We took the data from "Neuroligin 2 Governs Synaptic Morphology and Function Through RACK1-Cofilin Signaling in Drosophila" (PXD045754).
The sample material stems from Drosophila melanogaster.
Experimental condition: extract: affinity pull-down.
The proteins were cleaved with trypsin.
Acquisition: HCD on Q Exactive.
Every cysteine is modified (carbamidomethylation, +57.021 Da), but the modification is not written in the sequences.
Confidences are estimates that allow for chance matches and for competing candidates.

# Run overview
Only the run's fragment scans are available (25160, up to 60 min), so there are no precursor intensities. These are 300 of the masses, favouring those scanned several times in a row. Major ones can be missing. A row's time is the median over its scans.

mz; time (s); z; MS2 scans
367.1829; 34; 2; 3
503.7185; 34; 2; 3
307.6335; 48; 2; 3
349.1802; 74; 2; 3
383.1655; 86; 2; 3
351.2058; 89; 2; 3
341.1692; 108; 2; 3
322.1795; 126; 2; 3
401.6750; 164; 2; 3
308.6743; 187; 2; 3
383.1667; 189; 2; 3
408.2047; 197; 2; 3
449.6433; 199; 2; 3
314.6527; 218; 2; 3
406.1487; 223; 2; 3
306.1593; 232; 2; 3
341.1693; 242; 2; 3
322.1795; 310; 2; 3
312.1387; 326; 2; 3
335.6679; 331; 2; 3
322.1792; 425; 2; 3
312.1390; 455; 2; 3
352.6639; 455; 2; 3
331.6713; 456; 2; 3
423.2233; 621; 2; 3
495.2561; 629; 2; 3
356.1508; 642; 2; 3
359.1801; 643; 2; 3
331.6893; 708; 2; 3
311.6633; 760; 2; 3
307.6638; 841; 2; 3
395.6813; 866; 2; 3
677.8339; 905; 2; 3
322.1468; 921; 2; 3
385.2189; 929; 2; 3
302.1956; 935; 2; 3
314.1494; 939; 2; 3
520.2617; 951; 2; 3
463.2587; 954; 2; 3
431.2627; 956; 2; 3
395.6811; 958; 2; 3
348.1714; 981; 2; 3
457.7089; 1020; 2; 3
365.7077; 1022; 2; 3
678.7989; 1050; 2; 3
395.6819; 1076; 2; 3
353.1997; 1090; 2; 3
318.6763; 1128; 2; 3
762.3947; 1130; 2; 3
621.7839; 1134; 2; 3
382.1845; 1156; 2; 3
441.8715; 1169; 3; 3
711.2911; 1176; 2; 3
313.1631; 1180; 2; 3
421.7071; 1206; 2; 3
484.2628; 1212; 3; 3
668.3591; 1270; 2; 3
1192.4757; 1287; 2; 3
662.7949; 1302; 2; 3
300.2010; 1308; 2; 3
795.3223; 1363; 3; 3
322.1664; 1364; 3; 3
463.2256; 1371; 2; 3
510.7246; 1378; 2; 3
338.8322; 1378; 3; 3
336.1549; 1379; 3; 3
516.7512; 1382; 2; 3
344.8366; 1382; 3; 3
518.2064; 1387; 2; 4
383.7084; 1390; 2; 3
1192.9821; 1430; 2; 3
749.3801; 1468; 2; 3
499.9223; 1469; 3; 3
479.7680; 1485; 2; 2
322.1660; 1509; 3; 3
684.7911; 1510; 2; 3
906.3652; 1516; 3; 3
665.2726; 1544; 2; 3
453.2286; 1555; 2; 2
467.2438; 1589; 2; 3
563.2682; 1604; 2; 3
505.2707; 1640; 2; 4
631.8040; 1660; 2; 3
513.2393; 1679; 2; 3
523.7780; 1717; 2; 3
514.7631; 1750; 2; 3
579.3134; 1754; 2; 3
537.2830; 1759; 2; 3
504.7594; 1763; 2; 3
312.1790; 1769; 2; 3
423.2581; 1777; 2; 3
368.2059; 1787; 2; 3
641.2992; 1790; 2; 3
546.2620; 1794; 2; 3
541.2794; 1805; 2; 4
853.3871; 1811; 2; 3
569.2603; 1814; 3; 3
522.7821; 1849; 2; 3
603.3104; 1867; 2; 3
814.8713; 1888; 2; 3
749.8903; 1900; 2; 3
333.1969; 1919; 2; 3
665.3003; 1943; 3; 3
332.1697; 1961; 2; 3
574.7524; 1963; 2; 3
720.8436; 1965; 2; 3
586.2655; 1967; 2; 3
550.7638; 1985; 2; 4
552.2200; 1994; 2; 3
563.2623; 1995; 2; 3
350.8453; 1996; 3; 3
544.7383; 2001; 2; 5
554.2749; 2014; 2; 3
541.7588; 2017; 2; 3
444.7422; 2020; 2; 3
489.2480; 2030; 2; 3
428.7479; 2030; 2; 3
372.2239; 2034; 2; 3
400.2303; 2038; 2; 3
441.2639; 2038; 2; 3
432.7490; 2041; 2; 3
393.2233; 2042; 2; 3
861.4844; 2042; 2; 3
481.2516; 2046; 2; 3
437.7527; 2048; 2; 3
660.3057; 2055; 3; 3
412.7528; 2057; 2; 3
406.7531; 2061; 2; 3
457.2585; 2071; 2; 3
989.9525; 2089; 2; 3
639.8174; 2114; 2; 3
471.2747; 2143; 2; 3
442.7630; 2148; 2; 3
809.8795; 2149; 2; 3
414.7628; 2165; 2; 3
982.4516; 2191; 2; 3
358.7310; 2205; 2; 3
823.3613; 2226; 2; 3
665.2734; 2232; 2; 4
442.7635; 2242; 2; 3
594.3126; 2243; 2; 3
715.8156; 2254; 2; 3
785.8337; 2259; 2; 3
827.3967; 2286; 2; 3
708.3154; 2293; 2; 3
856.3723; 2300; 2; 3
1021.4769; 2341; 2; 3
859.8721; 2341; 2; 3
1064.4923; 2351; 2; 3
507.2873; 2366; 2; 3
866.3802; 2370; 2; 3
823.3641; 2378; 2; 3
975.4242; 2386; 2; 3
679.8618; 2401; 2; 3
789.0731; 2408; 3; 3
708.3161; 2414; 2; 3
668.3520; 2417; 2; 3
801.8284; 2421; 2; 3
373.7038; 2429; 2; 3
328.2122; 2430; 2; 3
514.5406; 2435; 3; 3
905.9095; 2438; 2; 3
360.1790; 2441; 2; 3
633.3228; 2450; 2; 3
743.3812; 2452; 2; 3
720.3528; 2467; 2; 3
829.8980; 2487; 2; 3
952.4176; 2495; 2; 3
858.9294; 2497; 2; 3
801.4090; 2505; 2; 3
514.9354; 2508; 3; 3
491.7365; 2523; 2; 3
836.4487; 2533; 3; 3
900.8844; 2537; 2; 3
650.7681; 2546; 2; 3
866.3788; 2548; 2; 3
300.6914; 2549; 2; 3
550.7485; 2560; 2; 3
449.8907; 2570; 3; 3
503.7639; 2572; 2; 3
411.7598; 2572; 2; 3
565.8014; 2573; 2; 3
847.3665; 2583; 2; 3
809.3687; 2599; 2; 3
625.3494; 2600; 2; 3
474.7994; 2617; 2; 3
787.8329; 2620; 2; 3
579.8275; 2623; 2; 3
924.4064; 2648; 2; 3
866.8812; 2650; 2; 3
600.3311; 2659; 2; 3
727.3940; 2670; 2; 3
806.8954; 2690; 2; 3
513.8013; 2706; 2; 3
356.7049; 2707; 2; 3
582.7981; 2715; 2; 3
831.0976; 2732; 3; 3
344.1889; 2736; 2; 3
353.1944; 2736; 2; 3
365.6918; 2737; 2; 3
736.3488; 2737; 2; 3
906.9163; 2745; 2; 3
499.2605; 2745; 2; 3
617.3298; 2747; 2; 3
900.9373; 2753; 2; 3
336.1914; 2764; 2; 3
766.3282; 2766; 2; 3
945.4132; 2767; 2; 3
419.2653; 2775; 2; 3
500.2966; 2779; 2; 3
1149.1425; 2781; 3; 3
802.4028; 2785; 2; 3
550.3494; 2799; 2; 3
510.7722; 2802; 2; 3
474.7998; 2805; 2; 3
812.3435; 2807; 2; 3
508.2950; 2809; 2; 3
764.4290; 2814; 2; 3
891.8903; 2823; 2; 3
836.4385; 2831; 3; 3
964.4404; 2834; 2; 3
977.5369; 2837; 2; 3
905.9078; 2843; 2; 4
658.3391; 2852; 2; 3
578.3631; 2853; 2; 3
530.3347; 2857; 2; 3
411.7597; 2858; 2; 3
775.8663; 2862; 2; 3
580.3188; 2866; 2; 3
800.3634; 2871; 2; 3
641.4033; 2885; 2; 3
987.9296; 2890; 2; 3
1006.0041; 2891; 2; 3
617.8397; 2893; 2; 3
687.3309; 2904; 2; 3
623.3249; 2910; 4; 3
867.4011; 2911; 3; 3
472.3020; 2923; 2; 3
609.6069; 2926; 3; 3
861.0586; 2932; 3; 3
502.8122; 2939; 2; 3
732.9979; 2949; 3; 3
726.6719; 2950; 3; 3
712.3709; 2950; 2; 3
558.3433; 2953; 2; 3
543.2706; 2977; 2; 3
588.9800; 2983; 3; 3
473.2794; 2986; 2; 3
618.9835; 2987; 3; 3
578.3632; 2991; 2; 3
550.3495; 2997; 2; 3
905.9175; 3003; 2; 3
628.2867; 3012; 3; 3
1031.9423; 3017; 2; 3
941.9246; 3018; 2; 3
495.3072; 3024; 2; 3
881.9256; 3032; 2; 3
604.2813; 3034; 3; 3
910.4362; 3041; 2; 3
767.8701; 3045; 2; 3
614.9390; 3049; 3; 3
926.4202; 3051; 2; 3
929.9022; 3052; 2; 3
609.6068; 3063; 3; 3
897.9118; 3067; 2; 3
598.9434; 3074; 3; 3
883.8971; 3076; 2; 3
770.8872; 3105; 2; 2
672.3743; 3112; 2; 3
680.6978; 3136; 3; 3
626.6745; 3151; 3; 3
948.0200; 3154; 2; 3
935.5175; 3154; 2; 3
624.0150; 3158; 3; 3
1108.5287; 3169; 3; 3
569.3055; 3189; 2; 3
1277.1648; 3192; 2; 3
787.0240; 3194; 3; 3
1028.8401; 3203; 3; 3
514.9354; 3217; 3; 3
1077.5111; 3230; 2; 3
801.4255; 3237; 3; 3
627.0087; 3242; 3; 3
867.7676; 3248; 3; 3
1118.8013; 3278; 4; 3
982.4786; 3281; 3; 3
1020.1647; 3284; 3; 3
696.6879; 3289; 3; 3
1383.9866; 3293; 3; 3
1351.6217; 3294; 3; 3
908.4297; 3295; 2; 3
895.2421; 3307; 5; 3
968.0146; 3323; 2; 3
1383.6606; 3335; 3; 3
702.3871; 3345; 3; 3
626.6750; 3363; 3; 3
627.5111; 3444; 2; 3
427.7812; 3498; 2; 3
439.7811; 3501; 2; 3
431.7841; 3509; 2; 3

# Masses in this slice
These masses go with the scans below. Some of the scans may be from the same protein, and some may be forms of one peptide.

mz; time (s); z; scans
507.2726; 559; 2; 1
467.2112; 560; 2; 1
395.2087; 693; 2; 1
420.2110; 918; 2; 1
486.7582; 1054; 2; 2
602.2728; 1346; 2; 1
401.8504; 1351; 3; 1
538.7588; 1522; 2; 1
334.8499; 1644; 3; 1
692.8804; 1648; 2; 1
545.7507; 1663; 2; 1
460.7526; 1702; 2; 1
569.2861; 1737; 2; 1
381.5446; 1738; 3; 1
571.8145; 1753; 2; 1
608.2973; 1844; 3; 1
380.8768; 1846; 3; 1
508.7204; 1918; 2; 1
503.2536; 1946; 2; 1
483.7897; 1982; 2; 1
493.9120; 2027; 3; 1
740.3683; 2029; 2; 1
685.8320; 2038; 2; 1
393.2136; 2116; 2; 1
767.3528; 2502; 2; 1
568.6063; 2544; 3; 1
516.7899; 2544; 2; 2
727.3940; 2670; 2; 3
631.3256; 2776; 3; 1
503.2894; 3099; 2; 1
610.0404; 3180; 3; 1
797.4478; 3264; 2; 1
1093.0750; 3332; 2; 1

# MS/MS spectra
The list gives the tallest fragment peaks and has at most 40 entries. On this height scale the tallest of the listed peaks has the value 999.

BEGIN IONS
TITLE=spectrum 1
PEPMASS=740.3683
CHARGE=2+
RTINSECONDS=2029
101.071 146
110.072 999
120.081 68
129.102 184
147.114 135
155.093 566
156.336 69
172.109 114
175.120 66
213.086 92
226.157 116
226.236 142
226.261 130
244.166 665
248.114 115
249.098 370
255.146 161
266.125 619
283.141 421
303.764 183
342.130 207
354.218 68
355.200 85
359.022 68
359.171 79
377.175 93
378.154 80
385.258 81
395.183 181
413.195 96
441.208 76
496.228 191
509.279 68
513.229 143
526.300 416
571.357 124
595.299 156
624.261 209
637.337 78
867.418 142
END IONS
Interpretation: HQFTVPDEPGQPK
Conf.: high, 99%
Lower-ranked matches: none in contention
Protein: Bent, isoform F (bt, D1YSG0)
Fragment ions:
ion	m/z
H immonium	110.072
y2+	244.166
b2+	266.125
internal PGQ	283.141
y5+	526.300
b2-NH3+	249.098
internal PDEPGQ	624.261
internal PDE	342.130
b4-H2O+	496.228
y1-H2O+	129.102
b3-H2O+	395.183
b5-H2O+	595.299
Q immonium	101.071
y8+	867.418
y1+	147.114
y2-H2O+	226.157
b2-H2O+	248.114
b3+	413.195
y7-NH3++	377.175
internal PD	213.086
y3-NH3+	355.200
y6-H2O+	637.337
F immonium	120.081
y5-NH3+	509.279

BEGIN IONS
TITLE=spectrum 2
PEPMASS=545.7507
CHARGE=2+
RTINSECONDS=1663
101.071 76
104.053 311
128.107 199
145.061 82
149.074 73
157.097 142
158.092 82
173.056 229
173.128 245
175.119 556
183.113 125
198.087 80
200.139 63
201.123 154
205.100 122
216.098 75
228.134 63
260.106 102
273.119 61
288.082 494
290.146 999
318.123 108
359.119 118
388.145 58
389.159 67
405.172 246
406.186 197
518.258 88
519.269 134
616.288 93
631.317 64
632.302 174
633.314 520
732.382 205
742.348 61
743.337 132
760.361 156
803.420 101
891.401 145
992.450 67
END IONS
Interpretation: DGDAVNLACR
Conf.: high, 99%
Lower-ranked matches: none in contention
Protein: Bent, isoform F (bt, D1YSG0)
Fragment ions:
ion	m/z
y1+	175.119
y5+	633.314
b3+	288.082
b2+	173.056
y6+	732.382
y3+	406.186
y4+	519.269
b4+	359.119
y2-NH3+	318.123
y7+	803.420
y5-NH3+	616.288
a2+	145.061
y1-NH3+	158.092
y3-NH3+	389.159
internal NL	228.134
internal NL-CO	200.139

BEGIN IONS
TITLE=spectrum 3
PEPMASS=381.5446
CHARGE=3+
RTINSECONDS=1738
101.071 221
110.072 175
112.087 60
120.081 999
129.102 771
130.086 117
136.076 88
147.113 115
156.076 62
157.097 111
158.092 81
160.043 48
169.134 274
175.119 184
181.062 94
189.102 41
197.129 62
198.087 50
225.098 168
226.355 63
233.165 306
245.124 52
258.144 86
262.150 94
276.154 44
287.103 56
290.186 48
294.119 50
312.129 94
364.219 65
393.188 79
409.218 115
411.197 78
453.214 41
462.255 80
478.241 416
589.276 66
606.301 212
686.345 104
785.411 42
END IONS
Interpretation: FIPVSHSVEK
Conf.: high, 99%
Lower-ranked matches: none in contention
Protein: Bent, isoform F (bt, D1YSG0)
Fragment ions:
ion	m/z
F immonium	120.081
y1-H2O+	129.102
a2+	233.165
H immonium	110.072
y1-NH3+	130.086
y1+	147.113
y6+	686.345
internal SHS	312.129
y2-H2O+	258.144
y4+	462.255
internal VSHS	411.197
internal SHS-H2O	294.119
y2+	276.154
y7+	785.411

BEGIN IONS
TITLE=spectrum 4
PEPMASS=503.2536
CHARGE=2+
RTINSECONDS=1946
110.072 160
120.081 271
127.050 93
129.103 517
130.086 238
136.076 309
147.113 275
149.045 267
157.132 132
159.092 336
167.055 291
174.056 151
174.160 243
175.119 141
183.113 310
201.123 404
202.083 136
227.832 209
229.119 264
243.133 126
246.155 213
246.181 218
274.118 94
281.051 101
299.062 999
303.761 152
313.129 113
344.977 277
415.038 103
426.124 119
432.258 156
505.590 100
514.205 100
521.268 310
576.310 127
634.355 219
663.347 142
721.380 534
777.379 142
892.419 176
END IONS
Interpretation: LDNSGSWVK
Conf.: high, 99%
Lower-ranked matches: none in contention
Protein: Bent, isoform F (bt, D1YSG0)
Fragment ions:
ion	m/z
y1-H2O+	129.103
a2+	201.123
W immonium	159.092
y1+	147.113
b2+	229.119
y1-NH3+	130.086
y2+	246.181
y8+	892.419
y3+	432.258
y6+	663.347
y7+	777.379
y5+	576.310

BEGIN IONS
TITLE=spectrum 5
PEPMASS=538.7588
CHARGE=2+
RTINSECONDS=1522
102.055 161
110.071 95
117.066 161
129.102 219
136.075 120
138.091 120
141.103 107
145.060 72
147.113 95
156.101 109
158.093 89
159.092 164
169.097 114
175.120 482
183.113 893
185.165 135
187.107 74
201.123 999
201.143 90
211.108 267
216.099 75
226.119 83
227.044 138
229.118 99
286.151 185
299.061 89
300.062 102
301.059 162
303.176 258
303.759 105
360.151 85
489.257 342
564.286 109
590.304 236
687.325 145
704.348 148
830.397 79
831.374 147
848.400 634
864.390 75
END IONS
Interpretation: EVGSNTWQR
Conf.: high, 99%
Lower-ranked matches: none in contention
Protein: Bent, isoform F (bt, D1YSG0)
Fragment ions:
ion	m/z
a2+	201.123
y7+	848.400
y1+	175.120
y3+	489.257
b2-H2O+	211.108
y2+	303.176
y4+	590.304
y2-NH3+	286.151
W immonium	159.092
a1+	102.055
internal GS-CO	117.066
y5+	704.348
y7-NH3+	831.374
y5-NH3+	687.325
b2+	229.118
y1-NH3+	158.093
internal GSNT	360.151
y7-H2O+	830.397
internal NT	216.099
internal GS	145.060

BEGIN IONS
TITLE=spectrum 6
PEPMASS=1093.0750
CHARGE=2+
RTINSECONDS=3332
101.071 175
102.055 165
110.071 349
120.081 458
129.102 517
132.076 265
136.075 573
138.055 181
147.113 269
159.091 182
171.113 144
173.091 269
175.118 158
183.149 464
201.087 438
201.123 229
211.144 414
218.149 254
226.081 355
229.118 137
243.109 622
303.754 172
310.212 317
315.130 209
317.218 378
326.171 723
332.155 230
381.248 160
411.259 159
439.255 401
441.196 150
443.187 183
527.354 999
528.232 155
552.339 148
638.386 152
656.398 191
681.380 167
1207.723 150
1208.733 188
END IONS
Interpretation: AENQYGLSDPLDIIEPIVAK
Conf.: fairly high, 90%
Lower-ranked matches: none in contention
Protein: Bent, isoform F (bt, D1YSG0)
Fragment ions:
ion	m/z
y5+	527.354
internal DPL	326.171
Y immonium	136.075
y1-H2O+	129.102
b2+	201.087
internal PLDI	439.255
y3+	317.218
internal PIV	310.212
y1+	147.113
a2+	173.091
y2+	218.149
y2-NH3+	201.123
b3+	315.130
y6+	656.398
y11+ 13C	1208.733
b4+	443.187
Q immonium	101.071
internal PLDIIE	681.380
E immonium	102.055
internal PIVA	381.248
y6-H2O+	638.386
internal DPLD	441.196
y11+	1207.723
internal PLDII	552.339

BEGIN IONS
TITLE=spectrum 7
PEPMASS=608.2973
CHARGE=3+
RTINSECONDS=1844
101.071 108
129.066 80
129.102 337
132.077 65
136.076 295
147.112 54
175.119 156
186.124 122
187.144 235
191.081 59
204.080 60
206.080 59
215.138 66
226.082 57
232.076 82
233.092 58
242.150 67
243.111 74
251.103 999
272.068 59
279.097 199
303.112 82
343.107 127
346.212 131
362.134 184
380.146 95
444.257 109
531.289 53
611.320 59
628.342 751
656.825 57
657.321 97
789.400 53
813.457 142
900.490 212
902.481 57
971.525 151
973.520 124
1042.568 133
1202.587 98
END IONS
Interpretation: DYTLQCAASGKPSPTAR
Conf.: high, 99%
Lower-ranked matches: none in contention
Protein: Bent, isoform F (bt, D1YSG0)
Fragment ions:
ion	m/z
a2+	251.103
y6+	628.342
Y immonium	136.076
internal TL-CO	187.144
y9+	900.490
b2+	279.097
b3-H2O+	362.134
y1+	175.119
y10+	971.525
y8+	813.457
y11+	1042.568
internal GK	186.124
y4+	444.257
Q immonium	101.071
y12+	1202.587
y13-NH3++	657.321
b3+	380.146
internal CA	232.076
internal CAA	303.112
internal LQ	242.150
internal TL	215.138
internal CA-CO	204.080
y6-NH3+	611.320
y13-H2O++	656.825
y5+	531.289

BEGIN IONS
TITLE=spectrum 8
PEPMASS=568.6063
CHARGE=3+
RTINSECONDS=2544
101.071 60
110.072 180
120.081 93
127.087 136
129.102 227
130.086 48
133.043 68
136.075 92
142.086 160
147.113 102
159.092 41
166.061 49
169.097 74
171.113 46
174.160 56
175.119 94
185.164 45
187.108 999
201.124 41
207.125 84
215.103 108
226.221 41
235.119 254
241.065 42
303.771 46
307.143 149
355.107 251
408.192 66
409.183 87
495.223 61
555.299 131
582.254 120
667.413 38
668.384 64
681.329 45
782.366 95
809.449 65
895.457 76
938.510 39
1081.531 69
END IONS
Interpretation: DVSSPHWITVSSTCK
Conf.: high, 99%
Lower-ranked matches: none in contention
Protein: Bent, isoform F (bt, D1YSG0)
Fragment ions:
ion	m/z
a2+	187.108
internal PH	235.119
y1-H2O+	129.102
H immonium	110.072
y2+	307.143
y5+	582.254
b2+	215.103
y1+	147.113
y7+	782.366
internal SSPH	409.183
internal PH-CO	207.125
y8+	895.457
y9+	1081.531
C(cam) immonium	133.043
y3+	408.192
y4+	495.223
y1-NH3+	130.086
y6+	681.329
internal TV	201.124
W immonium	159.092

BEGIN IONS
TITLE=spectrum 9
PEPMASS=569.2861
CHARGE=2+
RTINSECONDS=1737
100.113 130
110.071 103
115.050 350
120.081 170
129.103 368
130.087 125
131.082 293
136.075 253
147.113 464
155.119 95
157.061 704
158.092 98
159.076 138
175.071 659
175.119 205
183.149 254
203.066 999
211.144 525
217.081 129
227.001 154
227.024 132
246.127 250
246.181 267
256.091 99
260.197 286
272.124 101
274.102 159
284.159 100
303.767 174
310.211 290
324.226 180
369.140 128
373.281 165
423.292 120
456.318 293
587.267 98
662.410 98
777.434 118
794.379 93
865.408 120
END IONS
Interpretation: SDASDTSTLIK
Conf.: high, 99%
Lower-ranked matches: none in contention
Protein: Bent, isoform F (bt, D1YSG0)
Fragment ions:
ion	m/z
b2+	203.066
a2+	175.071
y1+	147.113
y1-H2O+	129.103
y4-H2O+	456.318
y2+	260.197
y3+	373.281
b3+	274.102
y1-NH3+	130.087
y7+	777.434
b3-H2O+	256.091
y6+	662.410

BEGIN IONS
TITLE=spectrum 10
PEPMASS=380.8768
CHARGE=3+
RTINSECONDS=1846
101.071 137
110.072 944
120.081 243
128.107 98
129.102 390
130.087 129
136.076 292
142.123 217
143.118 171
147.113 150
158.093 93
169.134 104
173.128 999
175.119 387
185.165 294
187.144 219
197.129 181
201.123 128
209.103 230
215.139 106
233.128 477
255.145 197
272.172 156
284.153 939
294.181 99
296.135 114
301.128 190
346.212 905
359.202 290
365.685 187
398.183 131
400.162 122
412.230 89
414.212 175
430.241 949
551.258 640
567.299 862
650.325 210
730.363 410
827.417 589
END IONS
Interpretation: ITVPYHASPR
Conf.: high, 99%
Lower-ranked matches: none in contention
Protein: Bent, isoform F (bt, D1YSG0)
Fragment ions:
ion	m/z
internal TV-CO	173.128
y4+	430.241
H immonium	110.072
y5++	284.153
y5+	567.299
y7+	827.417
y6+	730.363
y1+	175.119
Y immonium	136.076
y3+	359.202
internal HA	209.103
a2+	187.144
y2-NH3+	255.145
internal YH	301.128
y6++	365.685
b2-H2O+	197.129
y7++	414.212
y2+	272.172
internal PYH	398.183
internal TV	201.123
internal HAS	296.135
b2+	215.139
y1-NH3+	158.093
y4-H2O+	412.230

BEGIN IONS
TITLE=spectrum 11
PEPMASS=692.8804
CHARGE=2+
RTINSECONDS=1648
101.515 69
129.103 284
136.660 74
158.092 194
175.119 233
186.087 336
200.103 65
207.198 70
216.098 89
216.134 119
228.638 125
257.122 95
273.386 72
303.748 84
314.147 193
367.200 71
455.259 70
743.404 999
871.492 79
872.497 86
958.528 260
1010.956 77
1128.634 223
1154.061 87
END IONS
Interpretation: NAAGLSKPSSPSLR
Conf.: high, 99%
Lower-ranked matches: none in contention
Protein: Bent, isoform F (bt, D1YSG0)
Fragment ions:
ion	m/z
y7+	743.404
b2+	186.087
y9+	958.528
y1+	175.119
y11+	1128.634
a2+	158.092
b4+	314.147
internal SK	216.134
b3+	257.122
y8+ 13C	872.497
y8+	871.492
y4-NH3+	455.259
internal AAG	200.103

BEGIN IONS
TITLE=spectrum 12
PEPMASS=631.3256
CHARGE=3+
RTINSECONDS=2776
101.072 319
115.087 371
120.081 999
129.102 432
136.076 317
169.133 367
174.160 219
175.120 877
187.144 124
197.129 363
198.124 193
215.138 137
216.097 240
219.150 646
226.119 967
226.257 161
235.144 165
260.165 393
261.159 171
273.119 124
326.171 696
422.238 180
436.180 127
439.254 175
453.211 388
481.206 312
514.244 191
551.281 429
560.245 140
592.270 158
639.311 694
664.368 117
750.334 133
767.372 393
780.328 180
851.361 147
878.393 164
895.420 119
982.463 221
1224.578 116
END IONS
Interpretation: FVPQPVEISQQSVYDR
Conf.: fairly high, 90%
Lower-ranked matches: none in contention
Protein: Bent, isoform F (bt, D1YSG0)
Fragment ions:
ion	m/z
F immonium	120.081
internal PQ	226.119
y1+	175.120
internal PVE	326.171
y5+	639.311
a2+	219.150
internal PQPVE	551.281
y6+	767.372
y3+	453.211
internal VP-CO	169.133
internal VP	197.129
Q immonium	101.072
Y immonium	136.076
internal SQ	216.097
y8+	982.463
internal PQ-CO	198.124
internal VPQP	422.238
internal PVEI	439.254
y3-NH3+	436.180
y2-NH3+	273.119
internal PQPVEI	664.368
y10+	1224.578

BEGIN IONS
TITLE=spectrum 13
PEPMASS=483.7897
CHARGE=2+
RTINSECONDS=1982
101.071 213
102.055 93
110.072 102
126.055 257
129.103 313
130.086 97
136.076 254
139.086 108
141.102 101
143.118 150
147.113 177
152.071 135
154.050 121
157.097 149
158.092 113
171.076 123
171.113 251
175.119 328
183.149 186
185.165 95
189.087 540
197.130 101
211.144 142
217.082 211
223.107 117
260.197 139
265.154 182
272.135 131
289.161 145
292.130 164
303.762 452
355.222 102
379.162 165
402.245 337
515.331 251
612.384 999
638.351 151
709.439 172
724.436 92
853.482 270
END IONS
Interpretation: IGSPPIINR
Conf.: high, 99%
Lower-ranked matches: none in contention
Protein: Bent, isoform F (bt, D1YSG0)
Fragment ions:
ion	m/z
y5+	612.384
y3+	402.245
y1+	175.119
y8+	853.482
b2+	171.113
y4+	515.331
y6+	709.439
a2+	143.118
y2+	289.161
y2-NH3+	272.135
y1-NH3+	158.092
y6++	355.222

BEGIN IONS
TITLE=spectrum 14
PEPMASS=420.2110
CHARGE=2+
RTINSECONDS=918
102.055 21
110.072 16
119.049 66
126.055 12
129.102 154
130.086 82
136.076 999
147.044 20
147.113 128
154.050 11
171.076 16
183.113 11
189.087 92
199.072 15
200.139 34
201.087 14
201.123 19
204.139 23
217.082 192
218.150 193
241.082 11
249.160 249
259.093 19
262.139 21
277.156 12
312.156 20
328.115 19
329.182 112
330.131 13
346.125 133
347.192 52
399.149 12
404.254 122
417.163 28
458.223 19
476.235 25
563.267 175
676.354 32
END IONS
Interpretation: YISEEAK
Conf.: high, 99%
Lower-ranked matches: none in contention
Protein: Bent, isoform F (bt, D1YSG0)
Fragment ions:
ion	m/z
Y immonium	136.076
a2+	249.160
y2+	218.150
internal SE	217.082
y5+	563.267
y1-H2O+	129.102
internal SEE	346.125
y1+	147.113
y3-H2O+	329.182
internal SE-CO	189.087
y1-NH3+	130.086
y3+	347.192
y2-H2O+	200.139
y6+	676.354
internal SEEA	417.163
y4+	476.235
E immonium	102.055
internal EE	259.093
y4-H2O+	458.223
y2-NH3+	201.123
internal SEE-H2O	328.115
internal SE-H2O	199.072
internal EA	201.087
internal EEA	330.131
b2+	277.156
internal EE-H2O	241.082

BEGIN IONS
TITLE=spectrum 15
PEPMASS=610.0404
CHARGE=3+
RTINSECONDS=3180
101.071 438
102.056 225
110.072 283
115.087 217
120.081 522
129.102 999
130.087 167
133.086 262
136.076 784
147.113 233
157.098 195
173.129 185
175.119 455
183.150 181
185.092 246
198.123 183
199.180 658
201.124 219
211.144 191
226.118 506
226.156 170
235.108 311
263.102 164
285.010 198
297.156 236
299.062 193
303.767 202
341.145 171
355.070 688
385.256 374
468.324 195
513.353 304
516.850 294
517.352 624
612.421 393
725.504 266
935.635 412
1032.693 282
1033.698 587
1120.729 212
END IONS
Interpretation: IIDPQAASPPLIVKPLR
Conf.: fairly high, 90%
Lower-ranked matches: none in contention
Protein: Bent, isoform F (bt, D1YSG0)
Fragment ions:
ion	m/z
a2+	199.180
y1+	175.119
Q immonium	101.071
y8+	935.635
y5+	612.421
y3+	385.256
y4+	513.353
y9++	516.850
y9+	1032.693
y6+	725.504
internal PQA	297.156
y8++	468.324
internal DPQ	341.145

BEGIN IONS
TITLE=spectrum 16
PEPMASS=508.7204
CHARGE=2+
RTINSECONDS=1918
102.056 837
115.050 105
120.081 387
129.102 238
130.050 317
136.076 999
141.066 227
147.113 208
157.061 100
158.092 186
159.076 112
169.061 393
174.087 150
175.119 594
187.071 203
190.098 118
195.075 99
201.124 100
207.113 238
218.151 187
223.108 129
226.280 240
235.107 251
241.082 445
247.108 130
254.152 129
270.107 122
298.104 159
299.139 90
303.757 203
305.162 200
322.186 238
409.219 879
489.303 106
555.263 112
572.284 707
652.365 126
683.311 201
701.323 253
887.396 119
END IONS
Interpretation: EGEEYSFR
Conf.: high, 99%
Lower-ranked matches: none in contention
Protein: Bent, isoform F (bt, D1YSG0)
Fragment ions:
ion	m/z
Y immonium	136.076
y3+	409.219
a1+	102.056
y4+	572.284
y1+	175.119
b2-H2O+	169.061
F immonium	120.081
y5+	701.323
internal SF	235.107
internal SF-CO	207.113
y2+	322.186
b2+	187.071
y5-H2O+	683.311
y2-NH3+	305.162
y1-NH3+	158.092
b3-H2O+	298.104
y7+	887.396
y4-NH3+	555.263
a2+	159.076

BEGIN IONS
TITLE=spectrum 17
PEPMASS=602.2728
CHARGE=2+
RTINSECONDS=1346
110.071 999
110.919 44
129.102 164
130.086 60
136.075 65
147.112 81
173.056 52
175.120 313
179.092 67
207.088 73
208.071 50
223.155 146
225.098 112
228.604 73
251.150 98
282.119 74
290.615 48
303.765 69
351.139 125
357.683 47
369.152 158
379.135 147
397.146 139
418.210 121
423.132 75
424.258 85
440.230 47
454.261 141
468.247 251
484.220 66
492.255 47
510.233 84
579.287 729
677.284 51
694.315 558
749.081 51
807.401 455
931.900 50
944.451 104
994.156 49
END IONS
Interpretation: DGSHLDSGPYR
Conf.: high, 99%
Lower-ranked matches: none in contention
Protein: Bent, isoform F (bt, D1YSG0)
Fragment ions:
ion	m/z
H immonium	110.071
y5+	579.287
y6+	694.315
y7+	807.401
y1+	175.120
a4+	369.152
b4-H2O+	379.135
internal HL-CO	223.155
b4+	397.146
y3-NH3+	418.210
internal SH	225.098
y8+	944.451
internal HL	251.150
b5+	510.233
internal GSH	282.119
internal SH-H2O	207.088
Y immonium	136.075
b2+	173.056
y6-NH3+	677.284
y4+	492.255

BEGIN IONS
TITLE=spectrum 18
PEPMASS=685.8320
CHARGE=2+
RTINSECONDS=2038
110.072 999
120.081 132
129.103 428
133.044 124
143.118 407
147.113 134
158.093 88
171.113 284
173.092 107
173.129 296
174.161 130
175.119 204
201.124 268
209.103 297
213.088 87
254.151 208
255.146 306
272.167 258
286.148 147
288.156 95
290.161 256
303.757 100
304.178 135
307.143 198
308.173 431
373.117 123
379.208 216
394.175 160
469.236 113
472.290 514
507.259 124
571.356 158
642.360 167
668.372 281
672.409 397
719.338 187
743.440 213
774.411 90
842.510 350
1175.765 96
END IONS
Interpretation: AVHALCPDLSCK
Conf.: high, 99%
Lower-ranked matches: none in contention
Protein: Bent, isoform F (bt, D1YSG0)
Fragment ions:
ion	m/z
H immonium	110.072
b3+	308.173
y1-H2O+	129.103
a2+	143.118
b2+	171.113
b3-H2O+	290.161
b4+	379.208
y2+	307.143
y6+	719.338
y3+	394.175
y1+	147.113
C(cam) immonium	133.044
y4+	507.259
internal CPD	373.117

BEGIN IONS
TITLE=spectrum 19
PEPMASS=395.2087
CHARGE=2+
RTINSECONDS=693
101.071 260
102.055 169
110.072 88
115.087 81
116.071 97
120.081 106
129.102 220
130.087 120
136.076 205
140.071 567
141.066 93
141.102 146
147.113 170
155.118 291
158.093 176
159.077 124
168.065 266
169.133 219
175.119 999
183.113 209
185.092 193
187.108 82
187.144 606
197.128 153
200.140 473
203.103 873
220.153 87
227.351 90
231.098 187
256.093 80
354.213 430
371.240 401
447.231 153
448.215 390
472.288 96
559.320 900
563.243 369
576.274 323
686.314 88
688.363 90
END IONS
Interpretation: TESTPVR
Conf.: high, 99%
Lower-ranked matches: none in contention
Protein: Bent, isoform F (bt, D1YSG0)
Fragment ions:
ion	m/z
y1+	175.119
y5+	559.320
a2+	203.103
y3-NH3+	354.213
y3+	371.240
b2+	231.098
y1-NH3+	158.093
E immonium	102.055
y4+	472.288
y6+	688.363

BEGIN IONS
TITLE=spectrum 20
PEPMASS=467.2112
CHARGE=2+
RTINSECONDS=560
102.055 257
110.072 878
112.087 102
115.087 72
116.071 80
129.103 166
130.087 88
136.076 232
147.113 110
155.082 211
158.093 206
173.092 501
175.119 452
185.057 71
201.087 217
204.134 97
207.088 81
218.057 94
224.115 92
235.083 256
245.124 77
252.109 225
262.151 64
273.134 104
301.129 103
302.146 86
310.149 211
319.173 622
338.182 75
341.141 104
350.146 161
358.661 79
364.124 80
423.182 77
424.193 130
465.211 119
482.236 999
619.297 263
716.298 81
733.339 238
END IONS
Interpretation: AENHYGSR
Conf.: high, 99%
Lower-ranked matches: none in contention
Protein: Bent, isoform F (bt, D1YSG0)
Fragment ions:
ion	m/z
y4+	482.236
H immonium	110.072
y3+	319.173
a2+	173.092
y1+	175.119
y5+	619.297
E immonium	102.055
y6+	733.339
Y immonium	136.076
internal NH	252.109
b2+	201.087
y5++	310.149
y1-NH3+	158.093
y4-NH3+	465.211
internal HY-CO	273.134
internal HY	301.129
R-NH3 immonium	112.087
internal NH-CO	224.115
y3-NH3+	302.146
y6-NH3++	358.661
y2-NH3+	245.124
y7-NH3++	423.182
y2+	262.151

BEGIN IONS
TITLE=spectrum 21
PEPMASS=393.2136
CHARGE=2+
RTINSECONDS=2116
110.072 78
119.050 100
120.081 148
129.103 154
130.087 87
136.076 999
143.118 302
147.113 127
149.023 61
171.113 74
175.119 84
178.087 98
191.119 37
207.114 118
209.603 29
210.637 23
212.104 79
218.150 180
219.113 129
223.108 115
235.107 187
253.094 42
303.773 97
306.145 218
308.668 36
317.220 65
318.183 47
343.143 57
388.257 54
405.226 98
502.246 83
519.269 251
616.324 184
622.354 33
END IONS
Interpretation: YSFAVAK
Conf.: fairly high, 90%
Lower-ranked matches: none in contention
Protein: Bent, isoform F (bt, D1YSG0)
Fragment ions:
ion	m/z
Y immonium	136.076
internal AV-CO	143.118
internal SFA	306.145
internal SF	235.107
y2+	218.150
y1-H2O+	129.103
F immonium	120.081
internal FA	219.113
y1+	147.113
internal SF-CO	207.114
a2+	223.108
y1-NH3+	130.087
internal AV	171.113
y3+	317.220
y4+	388.257
internal FAV	318.183
internal FA-CO	191.119
y6+	622.354

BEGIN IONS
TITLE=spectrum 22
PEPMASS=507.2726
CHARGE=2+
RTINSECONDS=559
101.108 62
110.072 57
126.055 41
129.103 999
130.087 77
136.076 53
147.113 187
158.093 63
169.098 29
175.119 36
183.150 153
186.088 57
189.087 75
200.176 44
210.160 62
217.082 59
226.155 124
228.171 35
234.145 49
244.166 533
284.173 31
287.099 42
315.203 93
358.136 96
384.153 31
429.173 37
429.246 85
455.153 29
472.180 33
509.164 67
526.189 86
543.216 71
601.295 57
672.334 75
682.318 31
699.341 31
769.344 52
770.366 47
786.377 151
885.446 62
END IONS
Interpretation: KVNAGDNAPK
Conf.: high, 99%
Lower-ranked matches: none in contention
Protein: Bent, isoform F (bt, D1YSG0)
Fragment ions:
ion	m/z
y1-H2O+	129.103
y2+	244.166
y1+	147.113
y8+	786.377
y2-H2O+	226.155
internal NAGD	358.136
y3+	315.203
y4+	429.246
y1-NH3+	130.087
y7+	672.334
internal NA-CO	158.093
a1+	101.108
y9+	885.446
b2-H2O+	210.160
internal NA	186.088
y6+	601.295
y8-NH3+	769.344
a2+	200.176
internal GDN	287.099
b2+	228.171
b7+	699.341
b7-NH3+	682.318
internal AP	169.098

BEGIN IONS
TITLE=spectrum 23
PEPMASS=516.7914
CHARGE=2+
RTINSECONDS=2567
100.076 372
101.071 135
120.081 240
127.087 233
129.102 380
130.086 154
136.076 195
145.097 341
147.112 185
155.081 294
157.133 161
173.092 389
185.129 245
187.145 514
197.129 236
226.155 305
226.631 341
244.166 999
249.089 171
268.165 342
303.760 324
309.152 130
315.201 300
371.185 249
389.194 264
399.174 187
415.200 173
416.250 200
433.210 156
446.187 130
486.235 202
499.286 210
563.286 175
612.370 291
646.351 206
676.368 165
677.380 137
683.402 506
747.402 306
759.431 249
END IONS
Interpretation: ATLAIM[+15.9949]TAPK
Conf.: high, 99%
Lower-ranked matches: none in contention
Protein: Bent, isoform F (bt, D1YSG0)
Fragment ions:
ion	m/z
y2+	244.166
b2+	173.092
y1-H2O+	129.102
b3-H2O+	268.165
a2+	145.097
y7+	747.402
y2-H2O+	226.155
y3+	315.201
b2-H2O+	155.081
y6-CH4SO+	612.370
y5-CH4SO+	499.286
y4+	416.250
y1+	147.112
y5+	563.286
y6+	676.368
internal AIM[+15.9949]T	433.210
y1-NH3+	130.086

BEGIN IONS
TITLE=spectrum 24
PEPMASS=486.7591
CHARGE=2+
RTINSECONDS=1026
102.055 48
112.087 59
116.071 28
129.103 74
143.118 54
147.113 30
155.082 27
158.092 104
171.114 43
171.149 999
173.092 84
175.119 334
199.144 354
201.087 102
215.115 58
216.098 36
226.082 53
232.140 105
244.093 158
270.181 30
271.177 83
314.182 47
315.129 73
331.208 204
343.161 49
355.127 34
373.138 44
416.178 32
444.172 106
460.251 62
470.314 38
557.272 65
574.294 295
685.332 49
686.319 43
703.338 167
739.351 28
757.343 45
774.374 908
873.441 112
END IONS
Interpretation: VVAENEVGR
Conf.: high, 99%
Lower-ranked matches: none in contention
Protein: Bent, isoform F (bt, D1YSG0)
Fragment ions:
ion	m/z
a2+	171.149
y7+	774.374
b2+	199.144
y1+	175.119
y5+	574.294
y3+	331.208
y6+	703.338
internal EN	244.093
y8+	873.441
internal AENE	444.172
y2+	232.140
y1-NH3+	158.092
internal AE	201.087
internal AE-CO	173.092
internal AEN	315.129
y5-NH3+	557.272
y4+	460.251
R-NH3 immonium	112.087
y2-NH3+	215.115
internal VA-CO	143.118
internal EN-H2O	226.082
y6-H2O+	685.332
internal NEV	343.161
E immonium	102.055
y3-NH3+	314.182
y7-NH3+	757.343
internal ENE	373.138
internal VA	171.114
internal EN-CO	216.098
internal ENE-H2O	355.127
b3+	270.181

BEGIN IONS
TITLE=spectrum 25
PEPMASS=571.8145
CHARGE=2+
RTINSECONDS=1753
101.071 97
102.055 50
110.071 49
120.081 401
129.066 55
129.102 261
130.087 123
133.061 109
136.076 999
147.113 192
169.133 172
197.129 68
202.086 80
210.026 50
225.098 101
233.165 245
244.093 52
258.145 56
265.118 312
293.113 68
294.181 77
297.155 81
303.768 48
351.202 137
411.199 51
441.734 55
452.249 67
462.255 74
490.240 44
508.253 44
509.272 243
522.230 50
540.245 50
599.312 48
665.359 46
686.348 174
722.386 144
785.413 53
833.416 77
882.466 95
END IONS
The same neutral mass as scan 3, at another charge and at about the same time. The peaks in common include scan 3's y1+, y4+, y6+ and y7+.
Interpretation: FIPVSHSVEK
Conf.: high, 99%
Lower-ranked matches: none in contention
Protein: Bent, isoform F (bt, D1YSG0)
Fragment ions:
ion	m/z
F immonium	120.081
y1-H2O+	129.102
a2+	233.165
y1+	147.113
y6+	686.348
y1-NH3+	130.087
y8+	882.466
y4+	462.255
y2-H2O+	258.145
y8++	441.734
y7+	785.413
internal VSHS	411.199
E immonium	102.055
H immonium	110.071
y5+	599.312
internal PVSHS	508.253

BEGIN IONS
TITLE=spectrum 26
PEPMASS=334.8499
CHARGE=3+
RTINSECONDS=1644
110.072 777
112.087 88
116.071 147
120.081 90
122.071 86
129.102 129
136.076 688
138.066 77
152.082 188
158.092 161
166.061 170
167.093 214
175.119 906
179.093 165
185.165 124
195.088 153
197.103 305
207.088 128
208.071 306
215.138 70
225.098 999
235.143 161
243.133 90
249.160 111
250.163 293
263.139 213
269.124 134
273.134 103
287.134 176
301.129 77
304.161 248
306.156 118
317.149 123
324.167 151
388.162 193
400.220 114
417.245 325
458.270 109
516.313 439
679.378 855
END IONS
Interpretation: VSHYVIER
Conf.: high, 99%
Lower-ranked matches: none in contention
Protein: Bent, isoform F (bt, D1YSG0)
Fragment ions:
ion	m/z
internal SH	225.098
y1+	175.119
y5+	679.378
H immonium	110.072
Y immonium	136.076
y4+	516.313
y3+	417.245
internal SH-CO	197.103
y2+	304.161
internal YV	263.139
internal SHY	388.162
y2-NH3+	287.134
internal YV-CO	235.143
y1-NH3+	158.092
b3+	324.167
internal SH-H2O	207.088
b3-H2O+	306.156
y3-NH3+	400.220
internal HY-CO	273.134
internal IE	243.133
R-NH3 immonium	112.087
internal HY	301.129
internal IE-CO	215.138

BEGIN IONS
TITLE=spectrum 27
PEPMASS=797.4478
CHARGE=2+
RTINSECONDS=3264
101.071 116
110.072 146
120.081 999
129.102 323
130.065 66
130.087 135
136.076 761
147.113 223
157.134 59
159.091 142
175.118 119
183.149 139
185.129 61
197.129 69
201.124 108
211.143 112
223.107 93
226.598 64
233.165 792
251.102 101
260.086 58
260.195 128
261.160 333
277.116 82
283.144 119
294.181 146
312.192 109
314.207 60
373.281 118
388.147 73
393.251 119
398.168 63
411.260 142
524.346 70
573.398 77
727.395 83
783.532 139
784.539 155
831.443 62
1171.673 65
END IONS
Interpretation: IFYSGDQPLTVILK
Conf.: fairly high, 90%
Lower-ranked matches: none in contention
Protein: Bent, isoform F (bt, D1YSG0)
Fragment ions:
ion	m/z
F immonium	120.081
a2+	233.165
Y immonium	136.076
b2+	261.160
y1-H2O+	129.102
y1+	147.113
internal PLT-H2O	294.181
internal PLTV	411.260
y7+	783.532
internal PL-CO	183.149
y1-NH3+	130.087
y2+	260.195
y3+	373.281
Q immonium	101.071
internal PL	211.143
internal PLT	312.192
internal TV	201.124
internal YS	251.102
internal YS-CO	223.107
y5+	573.398
internal SGDQ	388.147
internal PLTVI	524.346
internal FYS	398.168
internal LTV	314.207
internal SGD	260.086

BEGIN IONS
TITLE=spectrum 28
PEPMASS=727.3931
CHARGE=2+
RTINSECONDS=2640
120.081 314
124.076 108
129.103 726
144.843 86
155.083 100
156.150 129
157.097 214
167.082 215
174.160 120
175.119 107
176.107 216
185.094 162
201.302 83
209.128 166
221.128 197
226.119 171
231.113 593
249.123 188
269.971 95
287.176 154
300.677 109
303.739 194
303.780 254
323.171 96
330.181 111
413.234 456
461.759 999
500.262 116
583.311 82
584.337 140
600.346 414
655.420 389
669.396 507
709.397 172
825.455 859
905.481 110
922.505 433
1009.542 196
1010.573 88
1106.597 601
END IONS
Interpretation: FTVPSPPGAPQVTR
Conf.: high, 99%
Lower-ranked matches: none in contention
Protein: Bent, isoform F (bt, D1YSG0)
Fragment ions:
ion	m/z
y9++	461.759
y8+	825.455
y11+	1106.597
b2-H2O+	231.113
y8++	413.234
y9+	922.505
y5+	600.346
F immonium	120.081
internal PS-H2O	167.082
internal PS-CO	157.097
a2+	221.128
y10+	1009.542
b2+	249.123
internal PQ	226.119
internal PS	185.094
b3-H2O+	330.181
y9-NH3+	905.481
y1+	175.119
internal PG	155.083
internal PPGA	323.171

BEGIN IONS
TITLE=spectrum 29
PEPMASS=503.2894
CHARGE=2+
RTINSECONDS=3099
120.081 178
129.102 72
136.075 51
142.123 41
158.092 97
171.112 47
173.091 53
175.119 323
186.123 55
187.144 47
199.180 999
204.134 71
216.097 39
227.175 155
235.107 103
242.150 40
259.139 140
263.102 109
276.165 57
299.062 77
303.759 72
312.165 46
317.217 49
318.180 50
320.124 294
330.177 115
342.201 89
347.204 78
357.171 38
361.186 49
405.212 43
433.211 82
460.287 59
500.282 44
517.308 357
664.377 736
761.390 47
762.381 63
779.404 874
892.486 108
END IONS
Interpretation: LIDFGLATR
Conf.: high, 99%
Lower-ranked matches: none in contention
Protein: Bent, isoform F (bt, D1YSG0)
Fragment ions:
ion	m/z
a2+	199.180
y7+	779.404
y6+	664.377
y5+	517.308
y1+	175.119
internal DFG	320.124
F immonium	120.081
b2+	227.175
y2-NH3+	259.139
y3-NH3+	330.177
internal DF	263.102
y8+	892.486
internal DF-CO	235.107
y1-NH3+	158.092
b3+	342.201
y3+	347.204
y7-NH3+	762.381
y4+	460.287
y2+	276.165
internal AT	173.091
internal FGL	318.180
internal GL	171.112
y7-H2O+	761.390
y5-NH3+	500.282
internal GLA	242.150

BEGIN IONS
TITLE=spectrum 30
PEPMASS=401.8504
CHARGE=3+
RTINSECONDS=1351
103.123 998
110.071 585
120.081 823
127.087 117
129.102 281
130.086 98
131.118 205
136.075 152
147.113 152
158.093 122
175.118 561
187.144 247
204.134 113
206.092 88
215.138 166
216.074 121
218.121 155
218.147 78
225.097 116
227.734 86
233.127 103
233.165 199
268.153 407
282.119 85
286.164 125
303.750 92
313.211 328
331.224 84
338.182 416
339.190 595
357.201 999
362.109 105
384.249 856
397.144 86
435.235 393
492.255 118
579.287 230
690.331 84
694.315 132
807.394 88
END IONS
Same neutral mass as scan 17, in a different charge state and at about the same time. Recurring here: scan 17's b4+, y1+, y4+, y5+, y6+ and y7+.
Interpretation: DGSHLDSGPYR
Conf.: high, 99%
Lower-ranked matches: none in contention
Protein: Bent, isoform F (bt, D1YSG0)
Fragment ions:
ion	m/z
H immonium	110.071
y1+	175.118
y2+	338.182
y3+	435.235
y5+	579.287
y3++	218.121
Y immonium	136.075
y6+	694.315
y1-NH3+	158.093
y4+	492.255
y7+	807.394
b4+	397.144
internal GSH	282.119

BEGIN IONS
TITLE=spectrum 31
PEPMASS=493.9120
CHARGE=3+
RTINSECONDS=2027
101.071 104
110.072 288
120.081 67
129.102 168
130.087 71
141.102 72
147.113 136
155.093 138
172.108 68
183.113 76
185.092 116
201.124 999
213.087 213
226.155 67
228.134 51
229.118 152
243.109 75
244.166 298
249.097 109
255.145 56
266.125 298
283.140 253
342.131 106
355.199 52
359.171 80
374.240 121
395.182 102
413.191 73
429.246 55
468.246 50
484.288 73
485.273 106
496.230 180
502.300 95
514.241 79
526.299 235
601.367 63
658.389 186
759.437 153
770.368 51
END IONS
Same neutral mass as scan 1, in a different charge state and at about the same time. Shared peaks include that scan's b2+, b3+, y1+, y2+ and y5+.
Interpretation: HQFTVPDEPGQPK
Conf.: high, 99%
Lower-ranked matches: none in contention
Protein: Bent, isoform F (bt, D1YSG0)
Fragment ions:
ion	m/z
y2+	244.166
b2+	266.125
H immonium	110.072
internal PGQ	283.140
y5+	526.299
b4-H2O+	496.230
y1-H2O+	129.102
y1+	147.113
b2-NH3+	249.097
internal PDE	342.131
Q immonium	101.071
b3-H2O+	395.182
b4+	514.241
b3+	413.191
y1-NH3+	130.087
F immonium	120.081
y2-H2O+	226.155
y4+	429.246
y3-NH3+	355.199
y7+	770.368

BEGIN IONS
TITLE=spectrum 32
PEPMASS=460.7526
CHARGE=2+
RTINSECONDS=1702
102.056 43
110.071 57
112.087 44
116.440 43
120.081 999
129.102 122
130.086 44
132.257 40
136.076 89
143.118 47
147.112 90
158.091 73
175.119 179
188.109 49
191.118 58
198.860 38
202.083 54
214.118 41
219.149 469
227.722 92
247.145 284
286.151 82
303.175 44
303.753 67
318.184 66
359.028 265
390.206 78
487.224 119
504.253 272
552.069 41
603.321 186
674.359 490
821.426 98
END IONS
Interpretation: VFAVNSAGR
Conf.: high, 99%
Lower-ranked matches: none in contention
Protein: Bent, isoform F (bt, D1YSG0)
Fragment ions:
ion	m/z
F immonium	120.081
y7+	674.359
a2+	219.149
b2+	247.145
y5+	504.253
y6+	603.321
y1+	175.119
y5-NH3+	487.224
y8+	821.426
y3-NH3+	286.151
y4+	390.206
y1-NH3+	158.091
b3+	318.184
internal NS	202.083
y3+	303.175
R-NH3 immonium	112.087
internal VN	214.118

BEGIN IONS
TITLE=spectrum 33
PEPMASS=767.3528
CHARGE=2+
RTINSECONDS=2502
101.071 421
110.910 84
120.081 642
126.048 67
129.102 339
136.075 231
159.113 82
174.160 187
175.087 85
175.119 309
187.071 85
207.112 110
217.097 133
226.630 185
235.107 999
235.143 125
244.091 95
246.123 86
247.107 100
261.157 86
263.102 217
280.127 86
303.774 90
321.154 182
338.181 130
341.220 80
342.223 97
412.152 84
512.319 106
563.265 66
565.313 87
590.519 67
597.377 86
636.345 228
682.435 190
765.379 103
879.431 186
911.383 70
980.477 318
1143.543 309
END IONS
Interpretation: DFQYTNEANIYR
Conf.: high, 99%
Lower-ranked matches: none in contention
Protein: Bent, isoform F (bt, D1YSG0)
Fragment ions:
ion	m/z
a2+	235.107
F immonium	120.081
Q immonium	101.071
y8+	980.477
y9+	1143.543
y1+	175.119
Y immonium	136.075
y5+	636.345
b2+	263.102
y7+	879.431
y2-NH3+	321.154
y2+	338.181
internal NE	244.091
y4+	565.313
y9-H2O++	563.265

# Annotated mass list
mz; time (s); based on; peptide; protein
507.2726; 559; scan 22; KVNAGDNAPK; Bent, isoform F (D1YSG0)
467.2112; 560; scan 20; AENHYGSR; Bent, isoform F (D1YSG0)
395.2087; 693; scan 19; TESTPVR; Bent, isoform F (D1YSG0)
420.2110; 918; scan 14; YISEEAK; Bent, isoform F (D1YSG0)
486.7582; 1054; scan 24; VVAENEVGR; Bent, isoform F (D1YSG0)
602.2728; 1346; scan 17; DGSHLDSGPYR; Bent, isoform F (D1YSG0)
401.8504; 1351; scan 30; DGSHLDSGPYR; Bent, isoform F (D1YSG0)
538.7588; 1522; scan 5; EVGSNTWQR; Bent, isoform F (D1YSG0)
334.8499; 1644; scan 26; VSHYVIER; Bent, isoform F (D1YSG0)
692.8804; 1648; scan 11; NAAGLSKPSSPSLR; Bent, isoform F (D1YSG0)
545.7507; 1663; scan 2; DGDAVNLACR; Bent, isoform F (D1YSG0)
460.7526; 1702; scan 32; VFAVNSAGR; Bent, isoform F (D1YSG0)
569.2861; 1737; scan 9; SDASDTSTLIK; Bent, isoform F (D1YSG0)
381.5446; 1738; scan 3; FIPVSHSVEK; Bent, isoform F (D1YSG0)
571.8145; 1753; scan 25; FIPVSHSVEK; Bent, isoform F (D1YSG0)
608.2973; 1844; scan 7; DYTLQCAASGKPSPTAR; Bent, isoform F (D1YSG0)
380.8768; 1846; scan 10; ITVPYHASPR; Bent, isoform F (D1YSG0)
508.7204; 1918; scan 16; EGEEYSFR; Bent, isoform F (D1YSG0)
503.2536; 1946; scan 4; LDNSGSWVK; Bent, isoform F (D1YSG0)
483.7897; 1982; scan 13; IGSPPIINR; Bent, isoform F (D1YSG0)
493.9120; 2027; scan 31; HQFTVPDEPGQPK; Bent, isoform F (D1YSG0)
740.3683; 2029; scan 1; HQFTVPDEPGQPK; Bent, isoform F (D1YSG0)
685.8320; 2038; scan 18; AVHALCPDLSCK; Bent, isoform F (D1YSG0)
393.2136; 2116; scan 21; YSFAVAK; Bent, isoform F (D1YSG0)
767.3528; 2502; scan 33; DFQYTNEANIYR; Bent, isoform F (D1YSG0)
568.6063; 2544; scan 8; DVSSPHWITVSSTCK; Bent, isoform F (D1YSG0)
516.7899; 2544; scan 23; ATLAIM[+15.9949]TAPK; Bent, isoform F (D1YSG0)
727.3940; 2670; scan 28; FTVPSPPGAPQVTR; Bent, isoform F (D1YSG0)
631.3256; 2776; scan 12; FVPQPVEISQQSVYDR; Bent, isoform F (D1YSG0)
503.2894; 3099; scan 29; LIDFGLATR; Bent, isoform F (D1YSG0)
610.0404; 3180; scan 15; IIDPQAASPPLIVKPLR; Bent, isoform F (D1YSG0)
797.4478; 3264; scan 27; IFYSGDQPLTVILK; Bent, isoform F (D1YSG0)
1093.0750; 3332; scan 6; AENQYGLSDPLDIIEPIVAK; Bent, isoform F (D1YSG0)

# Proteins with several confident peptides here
- Scans 1, 2, 3, 4, 5, 6, 7, 8, 9, 10, 11, 12, 13, 14, 15, 16, 17, 18, 19, 20, 21, 22, 23, 24, 25, 26, 27, 28, 29, 30, 31, 32 and 33: 30 peptides of Bent, isoform F (bt, D1YSG0). These scans cover residues 6525-6541, 6803-6814, 6876-6885, 6990-6998, 7025-7057, 7128-7141, 7148-7161, 7225-7233, 7270-7286, 7344-7352, 7369-7382, 7476-7483, 7485-7499, 7585-7593, 7639-7655, 7733-7742, 7805-7815, 7918-7928, 7973-7988, 8019-8028, 8128-8136, 8212-8218, 8386-8393, 8413-8419, 8732-8741, 8753-8762, 8785-8796 and 8894-8900 of its 8933 residues.